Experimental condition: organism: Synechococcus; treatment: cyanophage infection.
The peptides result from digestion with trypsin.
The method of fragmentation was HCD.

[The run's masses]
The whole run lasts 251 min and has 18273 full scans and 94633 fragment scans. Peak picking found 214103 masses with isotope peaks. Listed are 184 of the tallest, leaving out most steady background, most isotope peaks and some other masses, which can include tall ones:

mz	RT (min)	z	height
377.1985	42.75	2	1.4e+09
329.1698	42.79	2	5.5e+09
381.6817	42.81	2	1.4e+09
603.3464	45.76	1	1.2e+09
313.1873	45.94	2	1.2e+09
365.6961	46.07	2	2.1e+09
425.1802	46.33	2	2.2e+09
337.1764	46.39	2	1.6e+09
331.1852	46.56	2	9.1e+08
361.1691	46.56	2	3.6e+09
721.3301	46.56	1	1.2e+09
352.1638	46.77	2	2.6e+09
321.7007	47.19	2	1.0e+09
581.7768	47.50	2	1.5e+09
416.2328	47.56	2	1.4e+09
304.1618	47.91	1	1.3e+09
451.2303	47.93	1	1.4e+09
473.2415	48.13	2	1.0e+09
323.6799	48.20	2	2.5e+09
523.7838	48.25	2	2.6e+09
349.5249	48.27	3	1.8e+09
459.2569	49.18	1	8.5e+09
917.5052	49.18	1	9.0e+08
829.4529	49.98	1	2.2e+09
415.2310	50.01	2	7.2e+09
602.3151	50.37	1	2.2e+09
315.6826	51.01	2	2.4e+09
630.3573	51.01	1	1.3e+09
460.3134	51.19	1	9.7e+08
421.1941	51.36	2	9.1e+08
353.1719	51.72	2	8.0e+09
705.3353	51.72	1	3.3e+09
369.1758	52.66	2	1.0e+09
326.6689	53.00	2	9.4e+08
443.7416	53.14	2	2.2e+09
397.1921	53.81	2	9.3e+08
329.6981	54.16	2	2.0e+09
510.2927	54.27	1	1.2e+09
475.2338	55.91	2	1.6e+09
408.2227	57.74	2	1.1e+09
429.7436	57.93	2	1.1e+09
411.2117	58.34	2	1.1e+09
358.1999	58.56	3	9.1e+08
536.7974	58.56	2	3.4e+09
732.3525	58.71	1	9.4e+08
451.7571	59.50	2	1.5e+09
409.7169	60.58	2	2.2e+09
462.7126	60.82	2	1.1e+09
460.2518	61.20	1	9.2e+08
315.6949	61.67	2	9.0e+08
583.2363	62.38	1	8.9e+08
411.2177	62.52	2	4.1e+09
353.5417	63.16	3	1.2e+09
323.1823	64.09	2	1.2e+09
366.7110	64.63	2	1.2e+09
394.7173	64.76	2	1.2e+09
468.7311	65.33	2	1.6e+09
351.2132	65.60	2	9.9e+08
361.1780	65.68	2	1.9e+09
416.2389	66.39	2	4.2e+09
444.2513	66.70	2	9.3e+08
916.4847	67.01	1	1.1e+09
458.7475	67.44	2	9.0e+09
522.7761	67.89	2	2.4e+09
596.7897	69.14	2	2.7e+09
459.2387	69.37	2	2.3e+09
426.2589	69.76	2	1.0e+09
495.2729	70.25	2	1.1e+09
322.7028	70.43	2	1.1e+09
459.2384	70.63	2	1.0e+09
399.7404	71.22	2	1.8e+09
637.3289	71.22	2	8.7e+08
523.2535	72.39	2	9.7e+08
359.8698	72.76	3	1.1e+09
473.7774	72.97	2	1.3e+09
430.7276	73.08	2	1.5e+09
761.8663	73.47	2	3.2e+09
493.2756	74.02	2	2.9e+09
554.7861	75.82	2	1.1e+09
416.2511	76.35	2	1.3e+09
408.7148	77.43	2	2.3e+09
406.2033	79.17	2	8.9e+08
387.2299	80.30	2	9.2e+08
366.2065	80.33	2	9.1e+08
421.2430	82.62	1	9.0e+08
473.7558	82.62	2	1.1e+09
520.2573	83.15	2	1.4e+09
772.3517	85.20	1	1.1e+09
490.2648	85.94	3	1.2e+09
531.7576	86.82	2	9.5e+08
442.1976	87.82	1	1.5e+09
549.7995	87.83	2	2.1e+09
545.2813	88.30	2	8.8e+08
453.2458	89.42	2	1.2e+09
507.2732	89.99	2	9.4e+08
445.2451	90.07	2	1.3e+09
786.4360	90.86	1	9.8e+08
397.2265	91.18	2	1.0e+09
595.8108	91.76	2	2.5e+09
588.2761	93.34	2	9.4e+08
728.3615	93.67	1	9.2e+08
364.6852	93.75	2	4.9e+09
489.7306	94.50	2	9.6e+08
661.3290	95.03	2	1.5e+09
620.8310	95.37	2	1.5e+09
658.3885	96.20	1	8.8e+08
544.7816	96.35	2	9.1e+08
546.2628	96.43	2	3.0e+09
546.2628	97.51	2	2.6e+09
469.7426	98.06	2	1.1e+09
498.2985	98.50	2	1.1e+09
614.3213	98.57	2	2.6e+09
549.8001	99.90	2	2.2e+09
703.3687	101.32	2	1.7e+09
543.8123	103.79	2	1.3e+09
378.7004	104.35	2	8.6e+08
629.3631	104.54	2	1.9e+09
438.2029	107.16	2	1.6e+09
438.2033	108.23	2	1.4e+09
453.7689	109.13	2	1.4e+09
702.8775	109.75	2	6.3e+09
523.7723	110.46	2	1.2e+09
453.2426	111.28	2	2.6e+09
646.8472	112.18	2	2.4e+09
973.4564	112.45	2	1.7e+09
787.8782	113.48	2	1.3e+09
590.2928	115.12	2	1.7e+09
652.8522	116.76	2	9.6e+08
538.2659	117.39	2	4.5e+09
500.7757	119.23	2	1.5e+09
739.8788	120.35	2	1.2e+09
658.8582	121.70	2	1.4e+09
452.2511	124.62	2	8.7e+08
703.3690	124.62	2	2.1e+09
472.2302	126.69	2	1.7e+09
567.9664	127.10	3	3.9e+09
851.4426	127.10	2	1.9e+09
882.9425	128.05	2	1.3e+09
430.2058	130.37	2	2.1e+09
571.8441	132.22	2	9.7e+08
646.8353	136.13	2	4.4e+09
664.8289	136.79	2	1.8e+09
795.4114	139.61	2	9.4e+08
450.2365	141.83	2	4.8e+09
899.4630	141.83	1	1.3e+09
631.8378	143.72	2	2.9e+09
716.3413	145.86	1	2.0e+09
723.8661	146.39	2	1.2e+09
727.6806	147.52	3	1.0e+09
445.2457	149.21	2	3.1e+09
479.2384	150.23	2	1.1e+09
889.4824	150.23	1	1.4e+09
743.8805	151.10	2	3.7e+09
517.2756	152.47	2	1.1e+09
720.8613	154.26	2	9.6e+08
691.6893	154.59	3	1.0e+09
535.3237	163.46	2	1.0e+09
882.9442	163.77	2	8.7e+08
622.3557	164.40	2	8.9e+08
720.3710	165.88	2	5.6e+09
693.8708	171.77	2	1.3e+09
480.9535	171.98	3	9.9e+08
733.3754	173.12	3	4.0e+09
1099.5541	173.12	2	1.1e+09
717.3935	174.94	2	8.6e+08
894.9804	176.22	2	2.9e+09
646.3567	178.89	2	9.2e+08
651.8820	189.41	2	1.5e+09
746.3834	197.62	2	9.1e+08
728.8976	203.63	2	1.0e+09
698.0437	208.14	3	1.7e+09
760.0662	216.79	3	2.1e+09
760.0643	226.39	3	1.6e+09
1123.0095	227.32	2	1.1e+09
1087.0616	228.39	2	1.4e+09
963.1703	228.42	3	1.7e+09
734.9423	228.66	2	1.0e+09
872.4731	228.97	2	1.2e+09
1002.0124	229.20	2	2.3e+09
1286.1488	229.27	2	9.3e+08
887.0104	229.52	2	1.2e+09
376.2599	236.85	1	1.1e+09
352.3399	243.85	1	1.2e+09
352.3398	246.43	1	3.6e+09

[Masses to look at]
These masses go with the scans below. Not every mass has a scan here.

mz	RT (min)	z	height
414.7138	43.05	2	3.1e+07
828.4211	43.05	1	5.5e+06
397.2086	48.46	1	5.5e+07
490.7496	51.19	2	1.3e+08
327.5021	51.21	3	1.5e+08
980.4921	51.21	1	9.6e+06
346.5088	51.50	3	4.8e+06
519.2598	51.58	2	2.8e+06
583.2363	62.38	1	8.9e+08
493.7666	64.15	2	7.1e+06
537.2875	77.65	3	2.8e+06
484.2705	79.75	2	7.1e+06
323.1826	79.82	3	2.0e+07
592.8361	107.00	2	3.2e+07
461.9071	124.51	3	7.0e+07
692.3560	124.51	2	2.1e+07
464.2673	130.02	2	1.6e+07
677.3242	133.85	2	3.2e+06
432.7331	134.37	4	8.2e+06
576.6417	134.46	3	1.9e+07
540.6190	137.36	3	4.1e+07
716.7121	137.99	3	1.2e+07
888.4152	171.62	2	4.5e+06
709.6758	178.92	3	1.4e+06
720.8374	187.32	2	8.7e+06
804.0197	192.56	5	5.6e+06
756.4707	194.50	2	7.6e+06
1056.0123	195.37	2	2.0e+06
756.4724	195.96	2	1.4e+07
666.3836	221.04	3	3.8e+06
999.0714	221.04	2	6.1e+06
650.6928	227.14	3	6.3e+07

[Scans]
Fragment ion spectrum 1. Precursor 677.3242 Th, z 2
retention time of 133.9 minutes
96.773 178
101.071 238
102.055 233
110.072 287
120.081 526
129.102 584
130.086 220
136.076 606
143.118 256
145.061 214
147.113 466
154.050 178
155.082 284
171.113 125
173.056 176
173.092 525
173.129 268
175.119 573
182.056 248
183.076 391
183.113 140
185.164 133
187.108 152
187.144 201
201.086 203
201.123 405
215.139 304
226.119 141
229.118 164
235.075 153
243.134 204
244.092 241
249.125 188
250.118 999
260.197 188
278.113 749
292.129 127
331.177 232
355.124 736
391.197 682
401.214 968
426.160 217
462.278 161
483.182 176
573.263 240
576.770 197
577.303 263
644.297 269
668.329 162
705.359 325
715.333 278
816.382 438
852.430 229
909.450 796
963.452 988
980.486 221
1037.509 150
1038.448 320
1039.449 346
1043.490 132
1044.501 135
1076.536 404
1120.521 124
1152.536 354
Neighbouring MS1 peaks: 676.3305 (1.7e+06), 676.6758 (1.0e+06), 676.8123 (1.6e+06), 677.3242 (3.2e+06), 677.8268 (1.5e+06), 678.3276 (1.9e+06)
Fragment assignments:
| m/z | ion |
|---|---|
| 147.113 | y1 |
| 260.197 | y2 |
| 462.278 | y4 |
| 577.303 | y5 |
| 705.359 | y6 |
| 852.430 | y7 |
| 909.450 | y8 |
| 980.486 | y9 |
| 1037.509 | y10 |
| 1152.536 | y11 |
| 576.770 | y11²⁺ |
| 201.086 | b2 |
| 129.102 | y1-H2O |
| 130.086 | y1-NH3 |
| 963.452 | y9-NH3 |
| 183.076 | b2-H2O |
| 355.124 | b4-H2O |
| 426.160 | b5-H2O |
| 483.182 | b6-H2O |
| 102.055 | a1 |
| 173.092 | a2 |
| 244.092 | int AN(+0.98)G |
| 101.071 | Q immonium |
| 120.081 | F immonium |
Best match: EAN(+0.98)GAGFQDAMLK as its M+1 isotope [good, 90%]

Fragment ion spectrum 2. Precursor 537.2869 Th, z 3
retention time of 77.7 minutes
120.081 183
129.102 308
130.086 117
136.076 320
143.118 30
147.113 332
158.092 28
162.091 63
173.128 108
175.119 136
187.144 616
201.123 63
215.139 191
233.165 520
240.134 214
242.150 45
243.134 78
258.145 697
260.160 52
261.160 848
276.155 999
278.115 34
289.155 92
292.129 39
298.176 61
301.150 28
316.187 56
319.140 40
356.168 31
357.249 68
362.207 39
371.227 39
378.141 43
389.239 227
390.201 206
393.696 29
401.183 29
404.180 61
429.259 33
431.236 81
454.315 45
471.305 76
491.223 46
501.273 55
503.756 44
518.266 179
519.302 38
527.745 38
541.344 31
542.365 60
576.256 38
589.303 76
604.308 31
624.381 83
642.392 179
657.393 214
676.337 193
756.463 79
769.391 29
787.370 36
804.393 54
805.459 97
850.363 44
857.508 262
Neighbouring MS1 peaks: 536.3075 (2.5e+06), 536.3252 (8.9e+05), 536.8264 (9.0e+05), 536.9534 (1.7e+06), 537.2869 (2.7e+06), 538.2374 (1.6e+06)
Fragment assignments:
| m/z | ion |
|---|---|
| 175.119 | y1 |
| 431.236 | y5 |
| 518.266 | y6 |
| 589.303 | y7 |
| 676.337 | y8 |
| 804.393 | y9 |
| 454.315 | b4 |
| 541.344 | b5 |
| 642.392 | b6 |
| 805.459 | b7 |
| 158.092 | y1-NH3 |
| 787.370 | y9-NH3 |
| 393.696 | y9-H2O²⁺ |
| 120.081 | b2-NH3²⁺ |
| 624.381 | b6-H2O |
| 136.076 | Y immonium |
Best match: RVVVSTYQSASGAGAR as its M+1 isotope [firm, 99%]

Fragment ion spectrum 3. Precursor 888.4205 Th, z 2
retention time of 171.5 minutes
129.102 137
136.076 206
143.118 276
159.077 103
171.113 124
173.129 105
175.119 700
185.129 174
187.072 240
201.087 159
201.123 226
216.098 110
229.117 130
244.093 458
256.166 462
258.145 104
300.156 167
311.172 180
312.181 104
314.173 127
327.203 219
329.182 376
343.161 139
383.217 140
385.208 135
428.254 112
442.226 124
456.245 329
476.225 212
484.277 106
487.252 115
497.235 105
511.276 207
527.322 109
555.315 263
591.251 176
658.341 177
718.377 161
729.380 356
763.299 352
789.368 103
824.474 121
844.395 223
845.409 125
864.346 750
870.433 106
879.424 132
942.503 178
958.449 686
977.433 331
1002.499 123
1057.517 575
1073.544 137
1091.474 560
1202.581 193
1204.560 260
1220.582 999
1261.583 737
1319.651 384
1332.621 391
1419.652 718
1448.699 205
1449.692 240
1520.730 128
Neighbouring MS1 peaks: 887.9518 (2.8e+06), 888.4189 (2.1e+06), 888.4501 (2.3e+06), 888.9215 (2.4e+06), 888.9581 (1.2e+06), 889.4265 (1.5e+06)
Fragment assignments:
| m/z | ion |
|---|---|
| 175.119 | y1 |
| 476.225 | y3 |
| 591.251 | y4 |
| 763.299 | y6 |
| 864.346 | y7 |
| 977.433 | y8 |
| 1091.474 | y9 |
| 1204.560 | y10 |
| 1261.583 | y11 |
| 1332.621 | y12 |
| 1419.652 | y13 |
| 187.072 | b2 |
| 244.093 | b3 |
| 497.235 | b6-H2O |
| 159.077 | a2 |
| 216.098 | a3 |
| 258.145 | int GIS |
| 300.156 | int EGI |
| 311.172 | int NIT-H2O |
| 329.182 | int NIT |
Best match: GEGISAGLNITGDDWDR [firm, 99%]

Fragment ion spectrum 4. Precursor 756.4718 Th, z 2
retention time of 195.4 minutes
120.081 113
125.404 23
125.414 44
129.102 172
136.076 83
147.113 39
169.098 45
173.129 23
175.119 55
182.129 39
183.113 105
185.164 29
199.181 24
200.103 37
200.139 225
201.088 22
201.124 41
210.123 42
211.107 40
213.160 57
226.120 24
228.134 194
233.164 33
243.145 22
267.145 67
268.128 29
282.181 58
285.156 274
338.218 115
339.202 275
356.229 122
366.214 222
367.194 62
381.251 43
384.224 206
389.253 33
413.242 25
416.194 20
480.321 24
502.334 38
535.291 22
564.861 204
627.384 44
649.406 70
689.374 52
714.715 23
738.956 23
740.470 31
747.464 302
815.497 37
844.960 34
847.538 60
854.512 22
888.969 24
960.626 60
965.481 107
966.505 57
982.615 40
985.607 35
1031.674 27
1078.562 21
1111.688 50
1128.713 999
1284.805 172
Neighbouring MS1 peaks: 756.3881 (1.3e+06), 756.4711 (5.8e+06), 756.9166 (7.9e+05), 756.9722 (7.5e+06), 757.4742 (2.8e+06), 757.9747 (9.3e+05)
Fragment assignments:
| m/z | ion |
|---|---|
| 147.113 | y1 |
| 389.253 | y3 |
| 502.334 | y4 |
| 649.406 | y5 |
| 847.538 | y7 |
| 960.626 | y8 |
| 1128.713 | y10 |
| 564.861 | y10²⁺ |
| 1284.805 | y12 |
| 228.134 | b2 |
| 285.156 | b3 |
| 384.224 | b4 |
| 129.102 | y1-H2O |
| 1111.688 | y10-NH3 |
| 210.123 | b2-H2O |
| 211.107 | b2-NH3 |
| 267.145 | b3-H2O |
| 268.128 | b3-NH3 |
| 366.214 | b4-H2O |
| 367.194 | b4-NH3 |
| 535.291 | b6-NH3 |
| 200.139 | a2 |
| 356.229 | a4 |
| 747.464 | precursor-H2O²⁺ |
| 169.098 | int PA |
| 185.164 | int LV-CO |
| 213.160 | int LV |
| 243.145 | int NK |
| 282.181 | int PAL |
| 381.251 | int VPAL |
| 480.321 | int PALVV |
| 627.384 | int PALVVF |
| 120.081 | F immonium |
Best match: QVGVPALVVFLNKK [firm, 99%]

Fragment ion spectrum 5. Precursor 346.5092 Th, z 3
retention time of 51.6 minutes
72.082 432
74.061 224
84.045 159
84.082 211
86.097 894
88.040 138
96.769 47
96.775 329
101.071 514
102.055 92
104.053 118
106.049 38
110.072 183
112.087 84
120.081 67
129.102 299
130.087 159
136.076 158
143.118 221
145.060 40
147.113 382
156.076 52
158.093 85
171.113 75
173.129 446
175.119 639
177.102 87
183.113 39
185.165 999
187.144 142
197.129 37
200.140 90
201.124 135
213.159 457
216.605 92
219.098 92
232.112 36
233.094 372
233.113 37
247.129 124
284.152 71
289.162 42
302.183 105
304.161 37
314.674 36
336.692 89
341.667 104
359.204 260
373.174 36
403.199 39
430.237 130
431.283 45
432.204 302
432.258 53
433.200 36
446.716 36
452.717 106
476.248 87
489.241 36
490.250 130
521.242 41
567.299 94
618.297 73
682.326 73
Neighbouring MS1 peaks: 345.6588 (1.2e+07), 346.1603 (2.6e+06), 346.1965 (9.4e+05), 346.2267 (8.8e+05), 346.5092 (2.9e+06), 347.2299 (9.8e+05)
Fragment assignments:
| m/z | ion |
|---|---|
| 175.119 | y1 |
| 359.204 | y3 |
| 430.237 | y4 |
| 567.299 | y5 |
| 284.152 | y5²⁺ |
| 682.326 | y6 |
| 341.667 | y6²⁺ |
| 432.204 | b8²⁺ |
| 158.093 | y1-NH3 |
| 446.716 | y8-NH3²⁺ |
| 101.071 | a1 |
| 86.097 | L/I immonium |
| 88.040 | D immonium |
| 110.072 | H immonium |
| 112.087 | R-NH3 immonium |
Best match: (+57.02)-ANIDHAPSR [fair, 70%]

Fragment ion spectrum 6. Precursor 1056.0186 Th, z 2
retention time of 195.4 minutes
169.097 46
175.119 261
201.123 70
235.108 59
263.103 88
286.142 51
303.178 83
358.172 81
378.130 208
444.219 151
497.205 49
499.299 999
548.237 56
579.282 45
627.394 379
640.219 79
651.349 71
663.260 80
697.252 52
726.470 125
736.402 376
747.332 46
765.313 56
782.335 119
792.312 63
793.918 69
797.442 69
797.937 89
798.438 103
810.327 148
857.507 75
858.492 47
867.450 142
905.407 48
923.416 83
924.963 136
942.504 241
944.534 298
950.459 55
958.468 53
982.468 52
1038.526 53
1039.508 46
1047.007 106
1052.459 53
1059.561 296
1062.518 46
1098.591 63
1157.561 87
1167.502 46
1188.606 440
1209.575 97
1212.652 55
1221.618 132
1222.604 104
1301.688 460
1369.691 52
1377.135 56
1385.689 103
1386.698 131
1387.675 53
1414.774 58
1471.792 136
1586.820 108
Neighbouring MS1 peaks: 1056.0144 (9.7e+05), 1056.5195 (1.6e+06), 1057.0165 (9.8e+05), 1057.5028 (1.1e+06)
Fragment assignments:
| m/z | ion |
|---|---|
| 175.119 | y1 |
| 303.178 | y2 |
| 499.299 | y4 |
| 627.394 | y5 |
| 1188.606 | y10 |
| 1301.688 | y11 |
| 651.349 | y11²⁺ |
| 1414.774 | y12 |
| 1471.792 | y13 |
| 736.402 | y13²⁺ |
| 1586.820 | y14 |
| 793.918 | y14²⁺ |
| 867.450 | y15²⁺ |
| 924.963 | y16²⁺ |
| 982.468 | y17²⁺ |
| 263.103 | b2 |
| 378.130 | b3 |
| 640.219 | b5 |
| 697.252 | b6 |
| 810.327 | b7 |
| 923.416 | b8 |
| 905.407 | b8-H2O |
| 235.108 | a2 |
| 782.335 | a7 |
| 1047.007 | precursor-H2O²⁺ |
| 286.142 | int DGL |
Best match: FDDFDGLLDDSMIKPVQR [good, 90%]

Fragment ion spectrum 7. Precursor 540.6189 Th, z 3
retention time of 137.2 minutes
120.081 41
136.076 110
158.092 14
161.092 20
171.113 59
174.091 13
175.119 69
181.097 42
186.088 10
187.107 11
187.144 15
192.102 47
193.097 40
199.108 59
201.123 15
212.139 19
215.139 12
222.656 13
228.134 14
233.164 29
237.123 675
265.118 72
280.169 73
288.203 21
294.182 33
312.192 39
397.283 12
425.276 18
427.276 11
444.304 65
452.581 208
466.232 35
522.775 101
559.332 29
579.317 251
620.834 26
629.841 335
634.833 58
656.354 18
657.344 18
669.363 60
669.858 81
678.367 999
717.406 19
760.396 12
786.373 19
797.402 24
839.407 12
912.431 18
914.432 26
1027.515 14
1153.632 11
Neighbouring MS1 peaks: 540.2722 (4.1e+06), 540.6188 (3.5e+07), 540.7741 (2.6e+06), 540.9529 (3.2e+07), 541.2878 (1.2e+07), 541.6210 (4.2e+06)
Fragment assignments:
| m/z | ion |
|---|---|
| 175.119 | y1 |
| 228.134 | b2 |
| 657.344 | b6 |
| 786.373 | b7 |
| 158.092 | y1-NH3 |
| 120.081 | F immonium |
Best match: NLRSGEEFLGRWR [speculative, 25%]; alternatively SYARLADHLMVDAR as its M+2 isotope [speculative, 10%]

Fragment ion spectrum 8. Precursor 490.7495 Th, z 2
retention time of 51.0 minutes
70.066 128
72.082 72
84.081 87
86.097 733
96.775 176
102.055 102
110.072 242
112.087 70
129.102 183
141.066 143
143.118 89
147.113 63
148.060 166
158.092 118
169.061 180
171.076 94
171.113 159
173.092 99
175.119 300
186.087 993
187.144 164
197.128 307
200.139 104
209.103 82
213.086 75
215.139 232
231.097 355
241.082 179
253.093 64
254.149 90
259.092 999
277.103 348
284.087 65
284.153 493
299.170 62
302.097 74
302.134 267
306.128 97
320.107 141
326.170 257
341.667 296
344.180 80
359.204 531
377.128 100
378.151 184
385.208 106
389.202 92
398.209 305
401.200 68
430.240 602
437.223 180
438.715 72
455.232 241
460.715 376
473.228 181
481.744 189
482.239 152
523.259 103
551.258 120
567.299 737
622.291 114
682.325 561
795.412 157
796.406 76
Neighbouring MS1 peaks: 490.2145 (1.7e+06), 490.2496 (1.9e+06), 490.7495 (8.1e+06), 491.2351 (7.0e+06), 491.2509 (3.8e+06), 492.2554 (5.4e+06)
Fragment assignments:
| m/z | ion |
|---|---|
| 175.119 | y1 |
| 359.204 | y3 |
| 430.240 | y4 |
| 567.299 | y5 |
| 284.153 | y5²⁺ |
| 682.325 | y6 |
| 341.667 | y6²⁺ |
| 795.412 | y7 |
| 398.209 | y7²⁺ |
| 455.232 | y8²⁺ |
| 186.087 | b2 |
| 299.170 | b3 |
| 551.258 | b5 |
| 622.291 | b6 |
| 389.202 | y7-H2O²⁺ |
| 169.061 | b2-NH3 |
| 158.092 | a2 |
| 523.259 | a5 |
| 481.744 | precursor-H2O²⁺ |
| 482.239 | precursor-NH3²⁺ |
| 209.103 | int HA |
| 253.093 | int DH |
| 70.066 | P immonium |
| 86.097 | L/I immonium |
| 110.072 | H immonium |
| 112.087 | R-NH3 immonium |
Best match: ANIDHAPSR [firm, 99%]

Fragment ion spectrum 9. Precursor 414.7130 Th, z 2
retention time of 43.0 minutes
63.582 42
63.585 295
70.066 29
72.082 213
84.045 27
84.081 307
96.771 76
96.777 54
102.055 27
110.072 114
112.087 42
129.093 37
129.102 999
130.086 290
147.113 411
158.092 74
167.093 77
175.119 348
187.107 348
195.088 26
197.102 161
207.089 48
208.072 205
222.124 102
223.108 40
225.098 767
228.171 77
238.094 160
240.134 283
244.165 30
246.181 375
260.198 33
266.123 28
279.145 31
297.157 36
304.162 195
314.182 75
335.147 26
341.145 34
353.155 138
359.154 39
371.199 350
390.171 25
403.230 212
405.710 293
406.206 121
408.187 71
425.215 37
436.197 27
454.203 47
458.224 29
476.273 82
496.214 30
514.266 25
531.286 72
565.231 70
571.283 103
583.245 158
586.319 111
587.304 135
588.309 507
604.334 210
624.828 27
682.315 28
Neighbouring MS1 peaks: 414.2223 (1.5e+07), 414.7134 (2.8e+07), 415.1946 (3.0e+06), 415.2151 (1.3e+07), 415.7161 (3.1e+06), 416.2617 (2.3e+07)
Fragment assignments:
| m/z | ion |
|---|---|
| 147.113 | y1 |
| 246.181 | y2 |
| 476.273 | y4 |
| 604.334 | y5 |
| 371.199 | y6²⁺ |
| 225.098 | b2 |
| 353.155 | b3 |
| 454.203 | b4 |
| 583.245 | b5 |
| 682.315 | b6 |
| 129.102 | y1-H2O |
| 130.086 | y1-NH3 |
| 228.171 | y2-H2O |
| 586.319 | y5-H2O |
| 587.304 | y5-NH3 |
| 207.089 | b2-H2O |
| 335.147 | b3-H2O |
| 436.197 | b4-H2O |
| 565.231 | b5-H2O |
| 197.102 | a2 |
| 405.710 | precursor-H2O²⁺ |
| 406.206 | precursor-NH3²⁺ |
| 266.123 | int HQ |
| 341.145 | int QTE-H2O |
| 359.154 | int QTE |
| 458.224 | int QTEV |
| 496.214 | int HQTE |
| 72.082 | V immonium |
| 84.045 | E-H2O immonium |
| 84.081 | K-NH3 immonium |
| 102.055 | E immonium |
| 110.072 | H immonium |
Best match: SHQTEVK [firm, 99%]

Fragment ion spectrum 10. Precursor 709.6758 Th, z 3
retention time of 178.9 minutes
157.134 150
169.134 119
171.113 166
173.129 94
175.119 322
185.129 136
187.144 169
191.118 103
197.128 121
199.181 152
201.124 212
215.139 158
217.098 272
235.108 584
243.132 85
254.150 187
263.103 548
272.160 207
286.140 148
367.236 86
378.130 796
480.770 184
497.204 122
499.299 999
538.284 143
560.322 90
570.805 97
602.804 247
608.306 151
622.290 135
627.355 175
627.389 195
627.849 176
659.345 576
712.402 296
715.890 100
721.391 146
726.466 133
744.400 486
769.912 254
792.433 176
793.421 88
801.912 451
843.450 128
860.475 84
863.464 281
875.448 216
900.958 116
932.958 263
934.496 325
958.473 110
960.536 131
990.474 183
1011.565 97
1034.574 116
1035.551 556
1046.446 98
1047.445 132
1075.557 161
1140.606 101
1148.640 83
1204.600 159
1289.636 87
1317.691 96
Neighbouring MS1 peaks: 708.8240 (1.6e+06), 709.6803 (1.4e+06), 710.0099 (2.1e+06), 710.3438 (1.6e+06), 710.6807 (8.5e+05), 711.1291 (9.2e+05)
Against scan 6, the neutral mass is about 15.98 Da heavier. Recurring here: that scan's b2, b3, y1, y4 and y5. Shifted by that mass, divided by the ion's charge: scan 6's y10 to 1204.600, y11 to 1317.691, y11²⁺ to 659.345, y13²⁺ to 744.400, y14²⁺ to 801.912.
Fragment assignments:
| m/z | ion |
|---|---|
| 175.119 | y1 |
| 499.299 | y4 |
| 627.389 | y5 |
| 1204.600 | y10 |
| 602.804 | y10²⁺ |
| 1317.691 | y11 |
| 659.345 | y11²⁺ |
| 715.890 | y12²⁺ |
| 744.400 | y13²⁺ |
| 801.912 | y14²⁺ |
| 875.448 | y15²⁺ |
| 932.958 | y16²⁺ |
| 990.474 | y17²⁺ |
| 263.103 | b2 |
| 378.130 | b3 |
| 1140.606 | y10-CH4SO |
| 570.805 | y10-CH4SO²⁺ |
| 712.402 | y13-CH4SO²⁺ |
| 769.912 | y14-CH4SO²⁺ |
| 843.450 | y15-CH4SO²⁺ |
| 900.958 | y16-CH4SO²⁺ |
| 958.473 | y17-CH4SO²⁺ |
| 235.108 | a2 |
| 169.134 | int PV-CO |
| 171.113 | int GL |
| 197.128 | int PV |
| 286.140 | int DGL |
Best match: FDDFDGLLDDSM(+15.99)IKPVQR [firm, 99%]

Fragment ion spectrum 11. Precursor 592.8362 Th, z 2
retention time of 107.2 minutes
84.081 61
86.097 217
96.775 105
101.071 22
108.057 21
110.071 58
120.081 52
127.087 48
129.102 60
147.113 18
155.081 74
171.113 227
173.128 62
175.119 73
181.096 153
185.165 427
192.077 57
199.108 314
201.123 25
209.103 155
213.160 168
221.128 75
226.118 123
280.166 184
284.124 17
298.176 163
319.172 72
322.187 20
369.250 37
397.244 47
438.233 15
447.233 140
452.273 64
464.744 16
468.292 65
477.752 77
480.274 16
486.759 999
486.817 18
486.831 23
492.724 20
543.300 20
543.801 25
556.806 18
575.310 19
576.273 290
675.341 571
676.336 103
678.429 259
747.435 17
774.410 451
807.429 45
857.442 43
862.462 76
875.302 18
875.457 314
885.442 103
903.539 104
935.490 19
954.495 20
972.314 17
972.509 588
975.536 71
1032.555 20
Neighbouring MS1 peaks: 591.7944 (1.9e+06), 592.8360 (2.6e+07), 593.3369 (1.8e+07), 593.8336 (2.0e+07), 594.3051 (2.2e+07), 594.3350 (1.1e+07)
Fragment assignments:
| m/z | ion |
|---|---|
| 175.119 | y1 |
| 319.172 | y3 |
| 447.233 | y4 |
| 576.273 | y5 |
| 675.341 | y6 |
| 774.410 | y7 |
| 875.457 | y8 |
| 438.233 | y8²⁺ |
| 972.509 | y9 |
| 486.759 | y9²⁺ |
| 213.160 | b2 |
| 857.442 | y8-H2O |
| 954.495 | y9-H2O |
| 477.752 | y9-H2O²⁺ |
| 185.165 | a2 |
| 171.113 | int PT-CO |
| 173.128 | int TV-CO |
| 181.096 | int PT-H2O |
| 199.108 | int PT |
| 201.123 | int TV |
| 280.166 | int VPT-H2O |
| 298.176 | int VPT |
| 397.244 | int VPTV |
| 86.097 | L/I immonium |
| 101.071 | Q immonium |
Best match: IVPTVVEQSGR [firm, 99%]

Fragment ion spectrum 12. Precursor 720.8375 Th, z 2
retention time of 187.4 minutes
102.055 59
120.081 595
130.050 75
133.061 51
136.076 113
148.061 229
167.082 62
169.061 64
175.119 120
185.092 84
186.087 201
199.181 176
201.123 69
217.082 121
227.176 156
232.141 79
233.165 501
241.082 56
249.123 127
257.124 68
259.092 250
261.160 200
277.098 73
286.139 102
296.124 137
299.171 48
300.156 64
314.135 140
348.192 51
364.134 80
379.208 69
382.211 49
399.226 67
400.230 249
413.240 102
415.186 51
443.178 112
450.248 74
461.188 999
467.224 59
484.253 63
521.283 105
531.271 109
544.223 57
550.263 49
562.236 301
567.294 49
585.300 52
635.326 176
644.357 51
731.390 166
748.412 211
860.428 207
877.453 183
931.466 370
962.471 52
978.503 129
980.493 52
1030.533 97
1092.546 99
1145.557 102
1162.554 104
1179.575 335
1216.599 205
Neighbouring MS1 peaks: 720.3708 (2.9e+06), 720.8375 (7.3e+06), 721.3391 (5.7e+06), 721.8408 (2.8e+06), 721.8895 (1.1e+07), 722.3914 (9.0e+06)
Fragment assignments:
| m/z | ion |
|---|---|
| 148.061 | y1 |
| 364.134 | y3 |
| 461.188 | y4 |
| 562.236 | y5 |
| 186.087 | b2 |
| 257.124 | b3 |
| 484.253 | b6 |
| 585.300 | b7 |
| 980.493 | b10 |
| 130.050 | y1-H2O |
| 259.092 | y2-H2O |
| 443.178 | y4-H2O |
| 544.223 | y5-H2O |
| 169.061 | b2-NH3 |
| 467.224 | b6-NH3 |
| 567.294 | b7-H2O |
| 962.471 | b10-H2O |
| 286.139 | int TPS |
| 296.124 | int PSE-H2O |
| 299.171 | int AGGL |
| 314.135 | int PSE |
| 102.055 | E immonium |
| 120.081 | F immonium |
Best match: GQAGGLTFFTPSEE [firm, 99%]

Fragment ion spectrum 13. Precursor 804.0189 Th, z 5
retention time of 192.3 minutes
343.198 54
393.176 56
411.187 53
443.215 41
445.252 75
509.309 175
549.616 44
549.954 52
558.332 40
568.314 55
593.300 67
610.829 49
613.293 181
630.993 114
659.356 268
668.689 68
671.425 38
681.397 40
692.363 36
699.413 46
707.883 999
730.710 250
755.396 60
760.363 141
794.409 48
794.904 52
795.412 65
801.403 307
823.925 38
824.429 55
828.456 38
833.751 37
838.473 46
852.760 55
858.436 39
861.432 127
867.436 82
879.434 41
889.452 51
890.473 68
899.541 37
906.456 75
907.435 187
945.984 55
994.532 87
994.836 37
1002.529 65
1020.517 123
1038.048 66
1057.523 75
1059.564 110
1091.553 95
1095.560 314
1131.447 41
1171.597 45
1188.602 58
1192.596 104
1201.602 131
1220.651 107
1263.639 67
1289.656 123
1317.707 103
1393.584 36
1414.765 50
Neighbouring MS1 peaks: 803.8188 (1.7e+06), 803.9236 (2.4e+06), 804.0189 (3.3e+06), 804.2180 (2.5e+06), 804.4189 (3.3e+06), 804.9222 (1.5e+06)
Fragment assignments:
| m/z | ion |
|---|---|
| 509.309 | y5 |
| 838.473 | y8 |
| 1220.651 | y12 |
| 610.829 | y12²⁺ |
| 1317.707 | y13 |
| 659.356 | y13²⁺ |
| 1414.765 | y14 |
| 707.883 | y14²⁺ |
| 755.396 | b12²⁺ |
| 823.925 | b13²⁺ |
| 549.616 | b13³⁺ |
| 889.452 | b14²⁺ |
| 593.300 | b14³⁺ |
| 945.984 | b15²⁺ |
| 630.993 | b15³⁺ |
| 1002.529 | b16²⁺ |
| 668.689 | b16³⁺ |
| 1038.048 | b17²⁺ |
| 692.363 | b17³⁺ |
| 1095.560 | b18²⁺ |
| 730.710 | b18³⁺ |
| 1201.602 | b20²⁺ |
| 801.403 | b20³⁺ |
| 833.751 | b21³⁺ |
| 867.436 | b22³⁺ |
| 1192.596 | b20-H2O²⁺ |
| 411.187 | int PDPT |
| 549.954 | b13³⁺ M+1 |
| 824.429 | b13²⁺ M+1 |
Best match: WRDSERPEIVLQHMLIADPDPTPPPEGVSLEPPAPK as its M+2 isotope [good, 90%]

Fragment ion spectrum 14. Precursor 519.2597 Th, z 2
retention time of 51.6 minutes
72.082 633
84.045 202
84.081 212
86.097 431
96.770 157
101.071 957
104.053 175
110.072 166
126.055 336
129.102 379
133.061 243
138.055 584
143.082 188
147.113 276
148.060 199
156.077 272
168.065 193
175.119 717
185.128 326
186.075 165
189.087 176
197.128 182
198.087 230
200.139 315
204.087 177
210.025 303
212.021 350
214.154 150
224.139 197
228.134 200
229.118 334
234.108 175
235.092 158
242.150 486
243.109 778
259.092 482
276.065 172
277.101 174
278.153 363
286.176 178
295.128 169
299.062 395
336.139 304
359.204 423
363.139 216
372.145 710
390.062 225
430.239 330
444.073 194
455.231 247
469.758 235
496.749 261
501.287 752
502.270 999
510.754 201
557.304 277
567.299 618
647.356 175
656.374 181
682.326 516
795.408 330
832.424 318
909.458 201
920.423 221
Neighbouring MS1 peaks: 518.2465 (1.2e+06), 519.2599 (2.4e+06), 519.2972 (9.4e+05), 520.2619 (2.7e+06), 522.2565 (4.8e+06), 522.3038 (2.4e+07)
Relative to scan 8, the neutral mass is about 57.02 Da heavier. The peaks in common include scan 8's y1, y3, y4, y5, y6, y7 and y8²⁺. Moved by the same mass: scan 8's b2 to 243.109.
Fragment assignments:
| m/z | ion |
|---|---|
| 175.119 | y1 |
| 359.204 | y3 |
| 430.239 | y4 |
| 567.299 | y5 |
| 682.326 | y6 |
| 795.408 | y7 |
| 909.458 | y8 |
| 455.231 | y8²⁺ |
| 243.109 | b2 |
| 101.071 | a1 |
| 86.097 | L/I immonium |
| 110.072 | H immonium |
Best match: (+57.02)-ANIDHAPSR [good, 90%]

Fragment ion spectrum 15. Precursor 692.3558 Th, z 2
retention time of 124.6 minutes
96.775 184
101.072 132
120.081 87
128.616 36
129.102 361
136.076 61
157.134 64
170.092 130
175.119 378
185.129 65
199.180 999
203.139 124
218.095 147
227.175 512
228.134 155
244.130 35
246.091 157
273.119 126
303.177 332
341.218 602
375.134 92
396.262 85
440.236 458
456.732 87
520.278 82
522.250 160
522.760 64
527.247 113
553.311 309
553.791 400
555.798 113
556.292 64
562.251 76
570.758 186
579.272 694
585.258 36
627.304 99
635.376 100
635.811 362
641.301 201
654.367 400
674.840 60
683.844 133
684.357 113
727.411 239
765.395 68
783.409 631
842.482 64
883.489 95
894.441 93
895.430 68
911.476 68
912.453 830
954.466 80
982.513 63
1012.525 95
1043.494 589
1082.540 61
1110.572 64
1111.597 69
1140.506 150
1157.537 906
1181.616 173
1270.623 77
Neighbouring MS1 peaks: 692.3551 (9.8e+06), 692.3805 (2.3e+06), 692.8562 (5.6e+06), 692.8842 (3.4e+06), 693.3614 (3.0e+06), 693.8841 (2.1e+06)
Fragment assignments:
| m/z | ion |
|---|---|
| 175.119 | y1 |
| 303.177 | y2 |
| 440.236 | y3 |
| 654.367 | y5 |
| 783.409 | y6 |
| 912.453 | y7 |
| 456.732 | y7²⁺ |
| 1043.494 | y8 |
| 522.250 | y8²⁺ |
| 1157.537 | y9 |
| 579.272 | y9²⁺ |
| 1270.623 | y10 |
| 635.811 | y10²⁺ |
| 227.175 | b2 |
| 341.218 | b3 |
| 765.395 | y6-H2O |
| 894.441 | y7-H2O |
| 895.430 | y7-NH3 |
| 1140.506 | y9-NH3 |
| 570.758 | y9-NH3²⁺ |
| 627.304 | y10-NH3²⁺ |
| 199.180 | a2 |
| 683.844 | precursor-NH3²⁺ |
| 218.095 | int NM-CO |
| 228.134 | int LN |
| 246.091 | int NM |
| 375.134 | int NME |
| 101.072 | Q immonium |
Best match: LLNMEETLHQR [firm, 99%]

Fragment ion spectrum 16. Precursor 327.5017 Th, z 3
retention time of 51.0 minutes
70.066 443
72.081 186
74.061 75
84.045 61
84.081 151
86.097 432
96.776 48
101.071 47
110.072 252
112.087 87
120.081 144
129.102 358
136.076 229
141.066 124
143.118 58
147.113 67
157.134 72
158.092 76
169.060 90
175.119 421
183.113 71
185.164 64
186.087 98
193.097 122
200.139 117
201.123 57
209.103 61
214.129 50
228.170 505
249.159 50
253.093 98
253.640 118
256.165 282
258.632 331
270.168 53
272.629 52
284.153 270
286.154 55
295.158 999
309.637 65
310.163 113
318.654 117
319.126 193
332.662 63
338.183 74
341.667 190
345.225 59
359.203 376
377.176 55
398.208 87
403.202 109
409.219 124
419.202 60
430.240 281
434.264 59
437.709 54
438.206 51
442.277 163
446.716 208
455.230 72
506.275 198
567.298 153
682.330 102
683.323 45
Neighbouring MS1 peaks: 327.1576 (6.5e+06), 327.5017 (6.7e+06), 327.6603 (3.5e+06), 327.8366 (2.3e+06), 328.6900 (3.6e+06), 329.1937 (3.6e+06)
The same neutral mass as scan 8, at another charge and at about the same time. Recurring here: that scan's y3, y4, y5, y5²⁺, y6, y6²⁺, y7²⁺ and y8²⁺.
Fragment assignments:
| m/z | ion |
|---|---|
| 175.119 | y1 |
| 359.203 | y3 |
| 430.240 | y4 |
| 567.298 | y5 |
| 284.153 | y5²⁺ |
| 682.330 | y6 |
| 341.667 | y6²⁺ |
| 398.208 | y7²⁺ |
| 455.230 | y8²⁺ |
| 186.087 | b2 |
| 332.662 | y6-H2O²⁺ |
| 446.716 | y8-NH3²⁺ |
| 169.060 | b2-NH3 |
| 158.092 | a2 |
| 70.066 | P immonium |
| 86.097 | L/I immonium |
| 110.072 | H immonium |
| 112.087 | R-NH3 immonium |
Best match: ANIDHAPSR [firm, 99%]

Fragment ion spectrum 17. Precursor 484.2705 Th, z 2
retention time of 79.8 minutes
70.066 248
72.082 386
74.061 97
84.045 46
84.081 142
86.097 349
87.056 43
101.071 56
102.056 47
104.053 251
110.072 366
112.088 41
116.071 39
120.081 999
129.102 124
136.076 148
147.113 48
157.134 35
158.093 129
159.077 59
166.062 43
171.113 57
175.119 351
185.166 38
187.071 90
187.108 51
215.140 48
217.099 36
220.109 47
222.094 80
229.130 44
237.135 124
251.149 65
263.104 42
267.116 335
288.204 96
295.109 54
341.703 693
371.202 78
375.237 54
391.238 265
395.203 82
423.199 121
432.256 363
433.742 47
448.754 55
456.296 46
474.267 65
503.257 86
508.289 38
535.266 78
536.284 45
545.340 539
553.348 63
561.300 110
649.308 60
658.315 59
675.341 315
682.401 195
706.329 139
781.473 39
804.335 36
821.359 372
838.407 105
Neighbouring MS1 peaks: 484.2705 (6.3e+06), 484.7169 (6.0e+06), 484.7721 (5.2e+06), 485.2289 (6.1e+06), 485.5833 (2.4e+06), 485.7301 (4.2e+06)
Fragment assignments:
| m/z | ion |
|---|---|
| 175.119 | y1 |
| 432.256 | y4 |
| 545.340 | y5 |
| 682.401 | y6 |
| 341.703 | y6²⁺ |
| 781.473 | y7 |
| 391.238 | y7²⁺ |
| 448.754 | y8²⁺ |
| 187.071 | b2 |
| 423.199 | b4 |
| 536.284 | b5 |
| 158.093 | y1-NH3 |
| 229.130 | y2-NH3 |
| 159.077 | a2 |
| 395.203 | a4 |
| 508.289 | a5 |
| 171.113 | int VA |
| 187.108 | int SV |
| 237.135 | int VH |
| 251.149 | int HL |
| 72.082 | V immonium |
| 86.097 | L/I immonium |
| 110.072 | H immonium |
| 112.088 | R-NH3 immonium |
Best match: ADVHLSVAR [firm, 99%]

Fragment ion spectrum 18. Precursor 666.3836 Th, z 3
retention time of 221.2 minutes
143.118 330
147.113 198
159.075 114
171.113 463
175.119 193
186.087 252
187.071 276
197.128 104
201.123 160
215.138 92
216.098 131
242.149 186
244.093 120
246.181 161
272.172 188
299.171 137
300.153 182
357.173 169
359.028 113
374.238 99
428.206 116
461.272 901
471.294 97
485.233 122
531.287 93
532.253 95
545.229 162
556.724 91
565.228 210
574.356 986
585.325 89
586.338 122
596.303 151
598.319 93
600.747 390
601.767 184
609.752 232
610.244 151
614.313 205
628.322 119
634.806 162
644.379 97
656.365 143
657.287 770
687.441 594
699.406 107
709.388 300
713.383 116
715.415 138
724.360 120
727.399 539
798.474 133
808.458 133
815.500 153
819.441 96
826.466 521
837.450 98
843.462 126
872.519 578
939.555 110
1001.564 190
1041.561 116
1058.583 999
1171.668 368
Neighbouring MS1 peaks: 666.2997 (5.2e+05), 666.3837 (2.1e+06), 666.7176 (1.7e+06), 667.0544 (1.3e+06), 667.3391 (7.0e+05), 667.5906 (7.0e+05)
Fragment assignments:
| m/z | ion |
|---|---|
| 147.113 | y1 |
| 246.181 | y2 |
| 374.238 | y3 |
| 461.272 | y4 |
| 574.356 | y5 |
| 687.441 | y6 |
| 815.500 | y7 |
| 872.519 | y8 |
| 1001.564 | y9 |
| 1058.583 | y10 |
| 1171.668 | y11 |
| 586.338 | y11²⁺ |
| 171.113 | b2 |
| 242.149 | b3 |
| 299.171 | b4 |
| 614.313 | b7 |
| 727.399 | b8 |
| 826.466 | b9 |
| 939.555 | b10 |
| 798.474 | y7-NH3 |
| 1041.561 | y10-NH3 |
| 596.303 | b7-H2O |
| 709.388 | b8-H2O |
| 808.458 | b9-H2O |
| 143.118 | a2 |
| 699.406 | a8 |
| 159.075 | int GE-CO |
| 186.087 | int GQ |
| 187.071 | int GE |
| 201.123 | int SL |
| 216.098 | int SQ |
| 244.093 | int GEG |
| 300.153 | int LGE |
Best match: VAAGLDSLVLGEGQILSQVK [firm, 99%]

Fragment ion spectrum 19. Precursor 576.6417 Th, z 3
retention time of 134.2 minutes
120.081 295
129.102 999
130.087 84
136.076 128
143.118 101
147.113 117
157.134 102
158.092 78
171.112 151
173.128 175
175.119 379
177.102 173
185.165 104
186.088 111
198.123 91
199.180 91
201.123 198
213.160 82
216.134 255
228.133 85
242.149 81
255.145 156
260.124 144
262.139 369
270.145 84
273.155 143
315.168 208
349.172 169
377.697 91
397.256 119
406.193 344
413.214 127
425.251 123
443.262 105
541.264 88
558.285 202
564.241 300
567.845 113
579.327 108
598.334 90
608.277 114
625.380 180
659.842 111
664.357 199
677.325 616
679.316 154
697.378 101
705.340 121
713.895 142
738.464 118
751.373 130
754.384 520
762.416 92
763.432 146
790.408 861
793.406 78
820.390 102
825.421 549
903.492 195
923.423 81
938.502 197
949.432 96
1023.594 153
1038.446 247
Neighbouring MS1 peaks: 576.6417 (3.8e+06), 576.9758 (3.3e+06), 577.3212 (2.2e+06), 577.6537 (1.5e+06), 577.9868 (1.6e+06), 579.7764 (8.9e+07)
Fragment assignments:
| m/z | ion |
|---|---|
| 147.113 | y1 |
| 397.256 | y3 |
| 754.384 | y7 |
| 377.697 | y7²⁺ |
| 825.421 | y8 |
| 413.214 | y8²⁺ |
| 938.502 | y9 |
| 564.241 | b4 |
| 677.325 | b5 |
| 790.408 | b6 |
| 903.492 | b7 |
| 129.102 | y1-H2O |
| 130.087 | y1-NH3 |
| 762.416 | a6 |
| 186.088 | int AGG |
| 242.149 | int LAG |
| 136.076 | Y immonium |
Best match: ERYDILLAGGQDHLK [firm, 99%]

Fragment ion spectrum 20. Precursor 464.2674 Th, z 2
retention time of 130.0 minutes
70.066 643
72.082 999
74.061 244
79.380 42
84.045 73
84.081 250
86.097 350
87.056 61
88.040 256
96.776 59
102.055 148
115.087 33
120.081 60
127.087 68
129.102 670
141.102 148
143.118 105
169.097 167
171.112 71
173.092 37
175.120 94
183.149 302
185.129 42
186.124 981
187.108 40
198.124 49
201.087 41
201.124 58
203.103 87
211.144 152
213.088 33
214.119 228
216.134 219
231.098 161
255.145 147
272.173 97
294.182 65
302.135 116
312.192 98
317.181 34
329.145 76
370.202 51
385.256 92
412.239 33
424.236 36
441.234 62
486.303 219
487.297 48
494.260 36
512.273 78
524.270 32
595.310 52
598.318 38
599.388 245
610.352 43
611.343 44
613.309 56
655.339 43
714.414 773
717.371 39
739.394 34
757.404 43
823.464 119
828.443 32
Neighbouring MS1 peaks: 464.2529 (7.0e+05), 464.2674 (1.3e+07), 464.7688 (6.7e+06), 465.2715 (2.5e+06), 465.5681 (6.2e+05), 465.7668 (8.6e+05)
Fragment assignments:
| m/z | ion |
|---|---|
| 175.120 | y1 |
| 272.173 | y2 |
| 385.256 | y3 |
| 486.303 | y4 |
| 599.388 | y5 |
| 714.414 | y6 |
| 214.119 | b2 |
| 329.145 | b3 |
| 255.145 | y2-NH3 |
| 87.056 | a1 |
| 186.124 | a2 |
| 183.149 | int IP-CO |
| 211.144 | int IP |
| 294.182 | int TIP-H2O |
| 312.192 | int TIP |
| 70.066 | P immonium |
| 72.082 | V immonium |
| 74.061 | T immonium |
| 86.097 | L/I immonium |
| 88.040 | D immonium |
Best match: NVDLTIPR [firm, 99%]

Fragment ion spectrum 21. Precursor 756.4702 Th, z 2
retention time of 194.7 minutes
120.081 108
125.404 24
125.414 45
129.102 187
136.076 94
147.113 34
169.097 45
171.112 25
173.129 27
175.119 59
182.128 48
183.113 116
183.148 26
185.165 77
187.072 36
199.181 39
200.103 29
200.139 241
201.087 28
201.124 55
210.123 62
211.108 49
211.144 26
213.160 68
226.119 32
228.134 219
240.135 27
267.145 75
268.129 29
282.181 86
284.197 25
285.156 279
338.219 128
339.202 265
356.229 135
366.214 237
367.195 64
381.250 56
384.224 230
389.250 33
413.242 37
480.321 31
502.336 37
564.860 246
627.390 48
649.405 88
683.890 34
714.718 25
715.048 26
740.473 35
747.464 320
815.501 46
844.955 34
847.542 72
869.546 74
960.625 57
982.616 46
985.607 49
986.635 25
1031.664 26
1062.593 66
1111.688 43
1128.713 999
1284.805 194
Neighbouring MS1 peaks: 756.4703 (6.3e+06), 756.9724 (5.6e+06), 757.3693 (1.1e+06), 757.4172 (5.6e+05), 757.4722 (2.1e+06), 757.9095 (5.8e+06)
The same precursor as scan 4. The peaks in common include scan 4's y3, y4, y5, y7, y8, y10, y10²⁺ and y12.
Fragment assignments:
| m/z | ion |
|---|---|
| 147.113 | y1 |
| 389.250 | y3 |
| 502.336 | y4 |
| 649.405 | y5 |
| 847.542 | y7 |
| 960.625 | y8 |
| 1031.664 | y9 |
| 1128.713 | y10 |
| 564.860 | y10²⁺ |
| 1284.805 | y12 |
| 228.134 | b2 |
| 285.156 | b3 |
| 384.224 | b4 |
| 129.102 | y1-H2O |
| 1111.688 | y10-NH3 |
| 210.123 | b2-H2O |
| 211.108 | b2-NH3 |
| 267.145 | b3-H2O |
| 268.129 | b3-NH3 |
| 366.214 | b4-H2O |
| 367.195 | b4-NH3 |
| 200.139 | a2 |
| 356.229 | a4 |
| 747.464 | precursor-H2O²⁺ |
| 169.097 | int PA |
| 185.165 | int LV-CO |
| 213.160 | int LV |
| 282.181 | int PAL |
| 284.197 | int ALV |
| 381.250 | int VPAL |
| 480.321 | int PALVV |
| 627.390 | int PALVVF |
| 120.081 | F immonium |
Best match: QVGVPALVVFLNKK [firm, 99%]

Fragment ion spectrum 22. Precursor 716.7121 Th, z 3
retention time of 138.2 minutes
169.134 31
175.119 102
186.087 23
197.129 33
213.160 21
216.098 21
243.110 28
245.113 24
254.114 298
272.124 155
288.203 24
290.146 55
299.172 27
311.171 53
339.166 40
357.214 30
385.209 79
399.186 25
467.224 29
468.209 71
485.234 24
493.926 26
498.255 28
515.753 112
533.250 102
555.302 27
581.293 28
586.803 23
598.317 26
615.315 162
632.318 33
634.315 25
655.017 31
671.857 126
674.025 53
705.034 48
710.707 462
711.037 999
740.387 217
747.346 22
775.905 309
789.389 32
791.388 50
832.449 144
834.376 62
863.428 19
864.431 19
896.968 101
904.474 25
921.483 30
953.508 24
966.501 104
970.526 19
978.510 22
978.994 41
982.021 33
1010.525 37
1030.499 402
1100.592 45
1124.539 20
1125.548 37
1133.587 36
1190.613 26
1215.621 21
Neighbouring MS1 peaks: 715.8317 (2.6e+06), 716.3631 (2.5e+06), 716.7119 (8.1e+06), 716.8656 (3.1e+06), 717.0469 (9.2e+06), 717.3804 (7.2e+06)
Fragment assignments: nothing assigned
Best match: unknown

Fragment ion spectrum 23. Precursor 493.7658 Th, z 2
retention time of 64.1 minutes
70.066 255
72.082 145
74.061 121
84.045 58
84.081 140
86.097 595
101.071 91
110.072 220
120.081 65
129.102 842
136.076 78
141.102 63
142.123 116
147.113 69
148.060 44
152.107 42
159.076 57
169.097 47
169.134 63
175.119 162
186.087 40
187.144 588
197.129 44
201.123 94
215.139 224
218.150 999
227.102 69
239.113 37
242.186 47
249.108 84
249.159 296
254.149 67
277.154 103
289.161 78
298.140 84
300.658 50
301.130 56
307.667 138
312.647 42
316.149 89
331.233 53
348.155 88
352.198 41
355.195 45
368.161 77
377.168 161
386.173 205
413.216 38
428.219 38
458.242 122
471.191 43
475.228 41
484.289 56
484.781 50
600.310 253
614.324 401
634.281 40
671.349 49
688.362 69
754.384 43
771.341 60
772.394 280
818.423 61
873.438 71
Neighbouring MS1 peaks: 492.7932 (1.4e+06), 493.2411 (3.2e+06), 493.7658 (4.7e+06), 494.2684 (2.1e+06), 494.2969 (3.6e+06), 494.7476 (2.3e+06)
Fragment assignments:
| m/z | ion |
|---|---|
| 175.119 | y1 |
| 289.161 | y2 |
| 614.324 | y5 |
| 307.667 | y5²⁺ |
| 772.394 | y7 |
| 873.438 | y8 |
| 215.139 | b2 |
| 754.384 | y7-H2O |
| 428.219 | y8-H2O²⁺ |
| 197.129 | b2-H2O |
| 254.149 | b3-H2O |
| 355.195 | b4-H2O |
| 187.144 | a2 |
| 70.066 | P immonium |
| 72.082 | V immonium |
| 74.061 | T immonium |
| 84.045 | E-H2O immonium |
| 86.097 | L/I immonium |
Best match: LTGTPVENR [firm, 99%]

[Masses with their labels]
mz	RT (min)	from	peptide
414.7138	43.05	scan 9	SHQTEVK
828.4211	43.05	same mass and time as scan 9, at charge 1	SHQTEVK
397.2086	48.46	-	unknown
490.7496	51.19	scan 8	ANIDHAPSR
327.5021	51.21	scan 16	ANIDHAPSR
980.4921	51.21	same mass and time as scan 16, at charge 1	ANIDHAPSR
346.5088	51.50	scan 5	(+57.02)-ANIDHAPSR (uncertain)
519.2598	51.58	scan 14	(+57.02)-ANIDHAPSR
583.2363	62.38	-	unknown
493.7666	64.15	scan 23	LTGTPVENR
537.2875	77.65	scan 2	RVVVSTYQSASGAGAR as its M+1 isotope
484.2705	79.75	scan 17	ADVHLSVAR
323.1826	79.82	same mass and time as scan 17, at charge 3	ADVHLSVAR
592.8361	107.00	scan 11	IVPTVVEQSGR
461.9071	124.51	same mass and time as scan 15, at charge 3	LLNMEETLHQR
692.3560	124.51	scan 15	LLNMEETLHQR
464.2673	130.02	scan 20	NVDLTIPR
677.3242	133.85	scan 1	EAN(+0.98)GAGFQDAMLK as its M+1 isotope
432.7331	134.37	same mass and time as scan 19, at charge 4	ERYDILLAGGQDHLK
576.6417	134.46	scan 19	ERYDILLAGGQDHLK
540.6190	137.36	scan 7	NLRSGEEFLGRWR (only a guess)
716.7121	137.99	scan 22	unknown
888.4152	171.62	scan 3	GEGISAGLNITGDDWDR
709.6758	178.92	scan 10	FDDFDGLLDDSM(+15.99)IKPVQR
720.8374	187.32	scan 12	GQAGGLTFFTPSEE
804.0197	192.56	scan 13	WRDSERPEIVLQHMLIADPDPTPPPEGVSLEPPAPK as its M+2 isotope
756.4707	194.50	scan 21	QVGVPALVVFLNKK
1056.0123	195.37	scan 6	FDDFDGLLDDSMIKPVQR
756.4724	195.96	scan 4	QVGVPALVVFLNKK
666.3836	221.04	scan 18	VAAGLDSLVLGEGQILSQVK
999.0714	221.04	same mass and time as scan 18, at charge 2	VAAGLDSLVLGEGQILSQVK
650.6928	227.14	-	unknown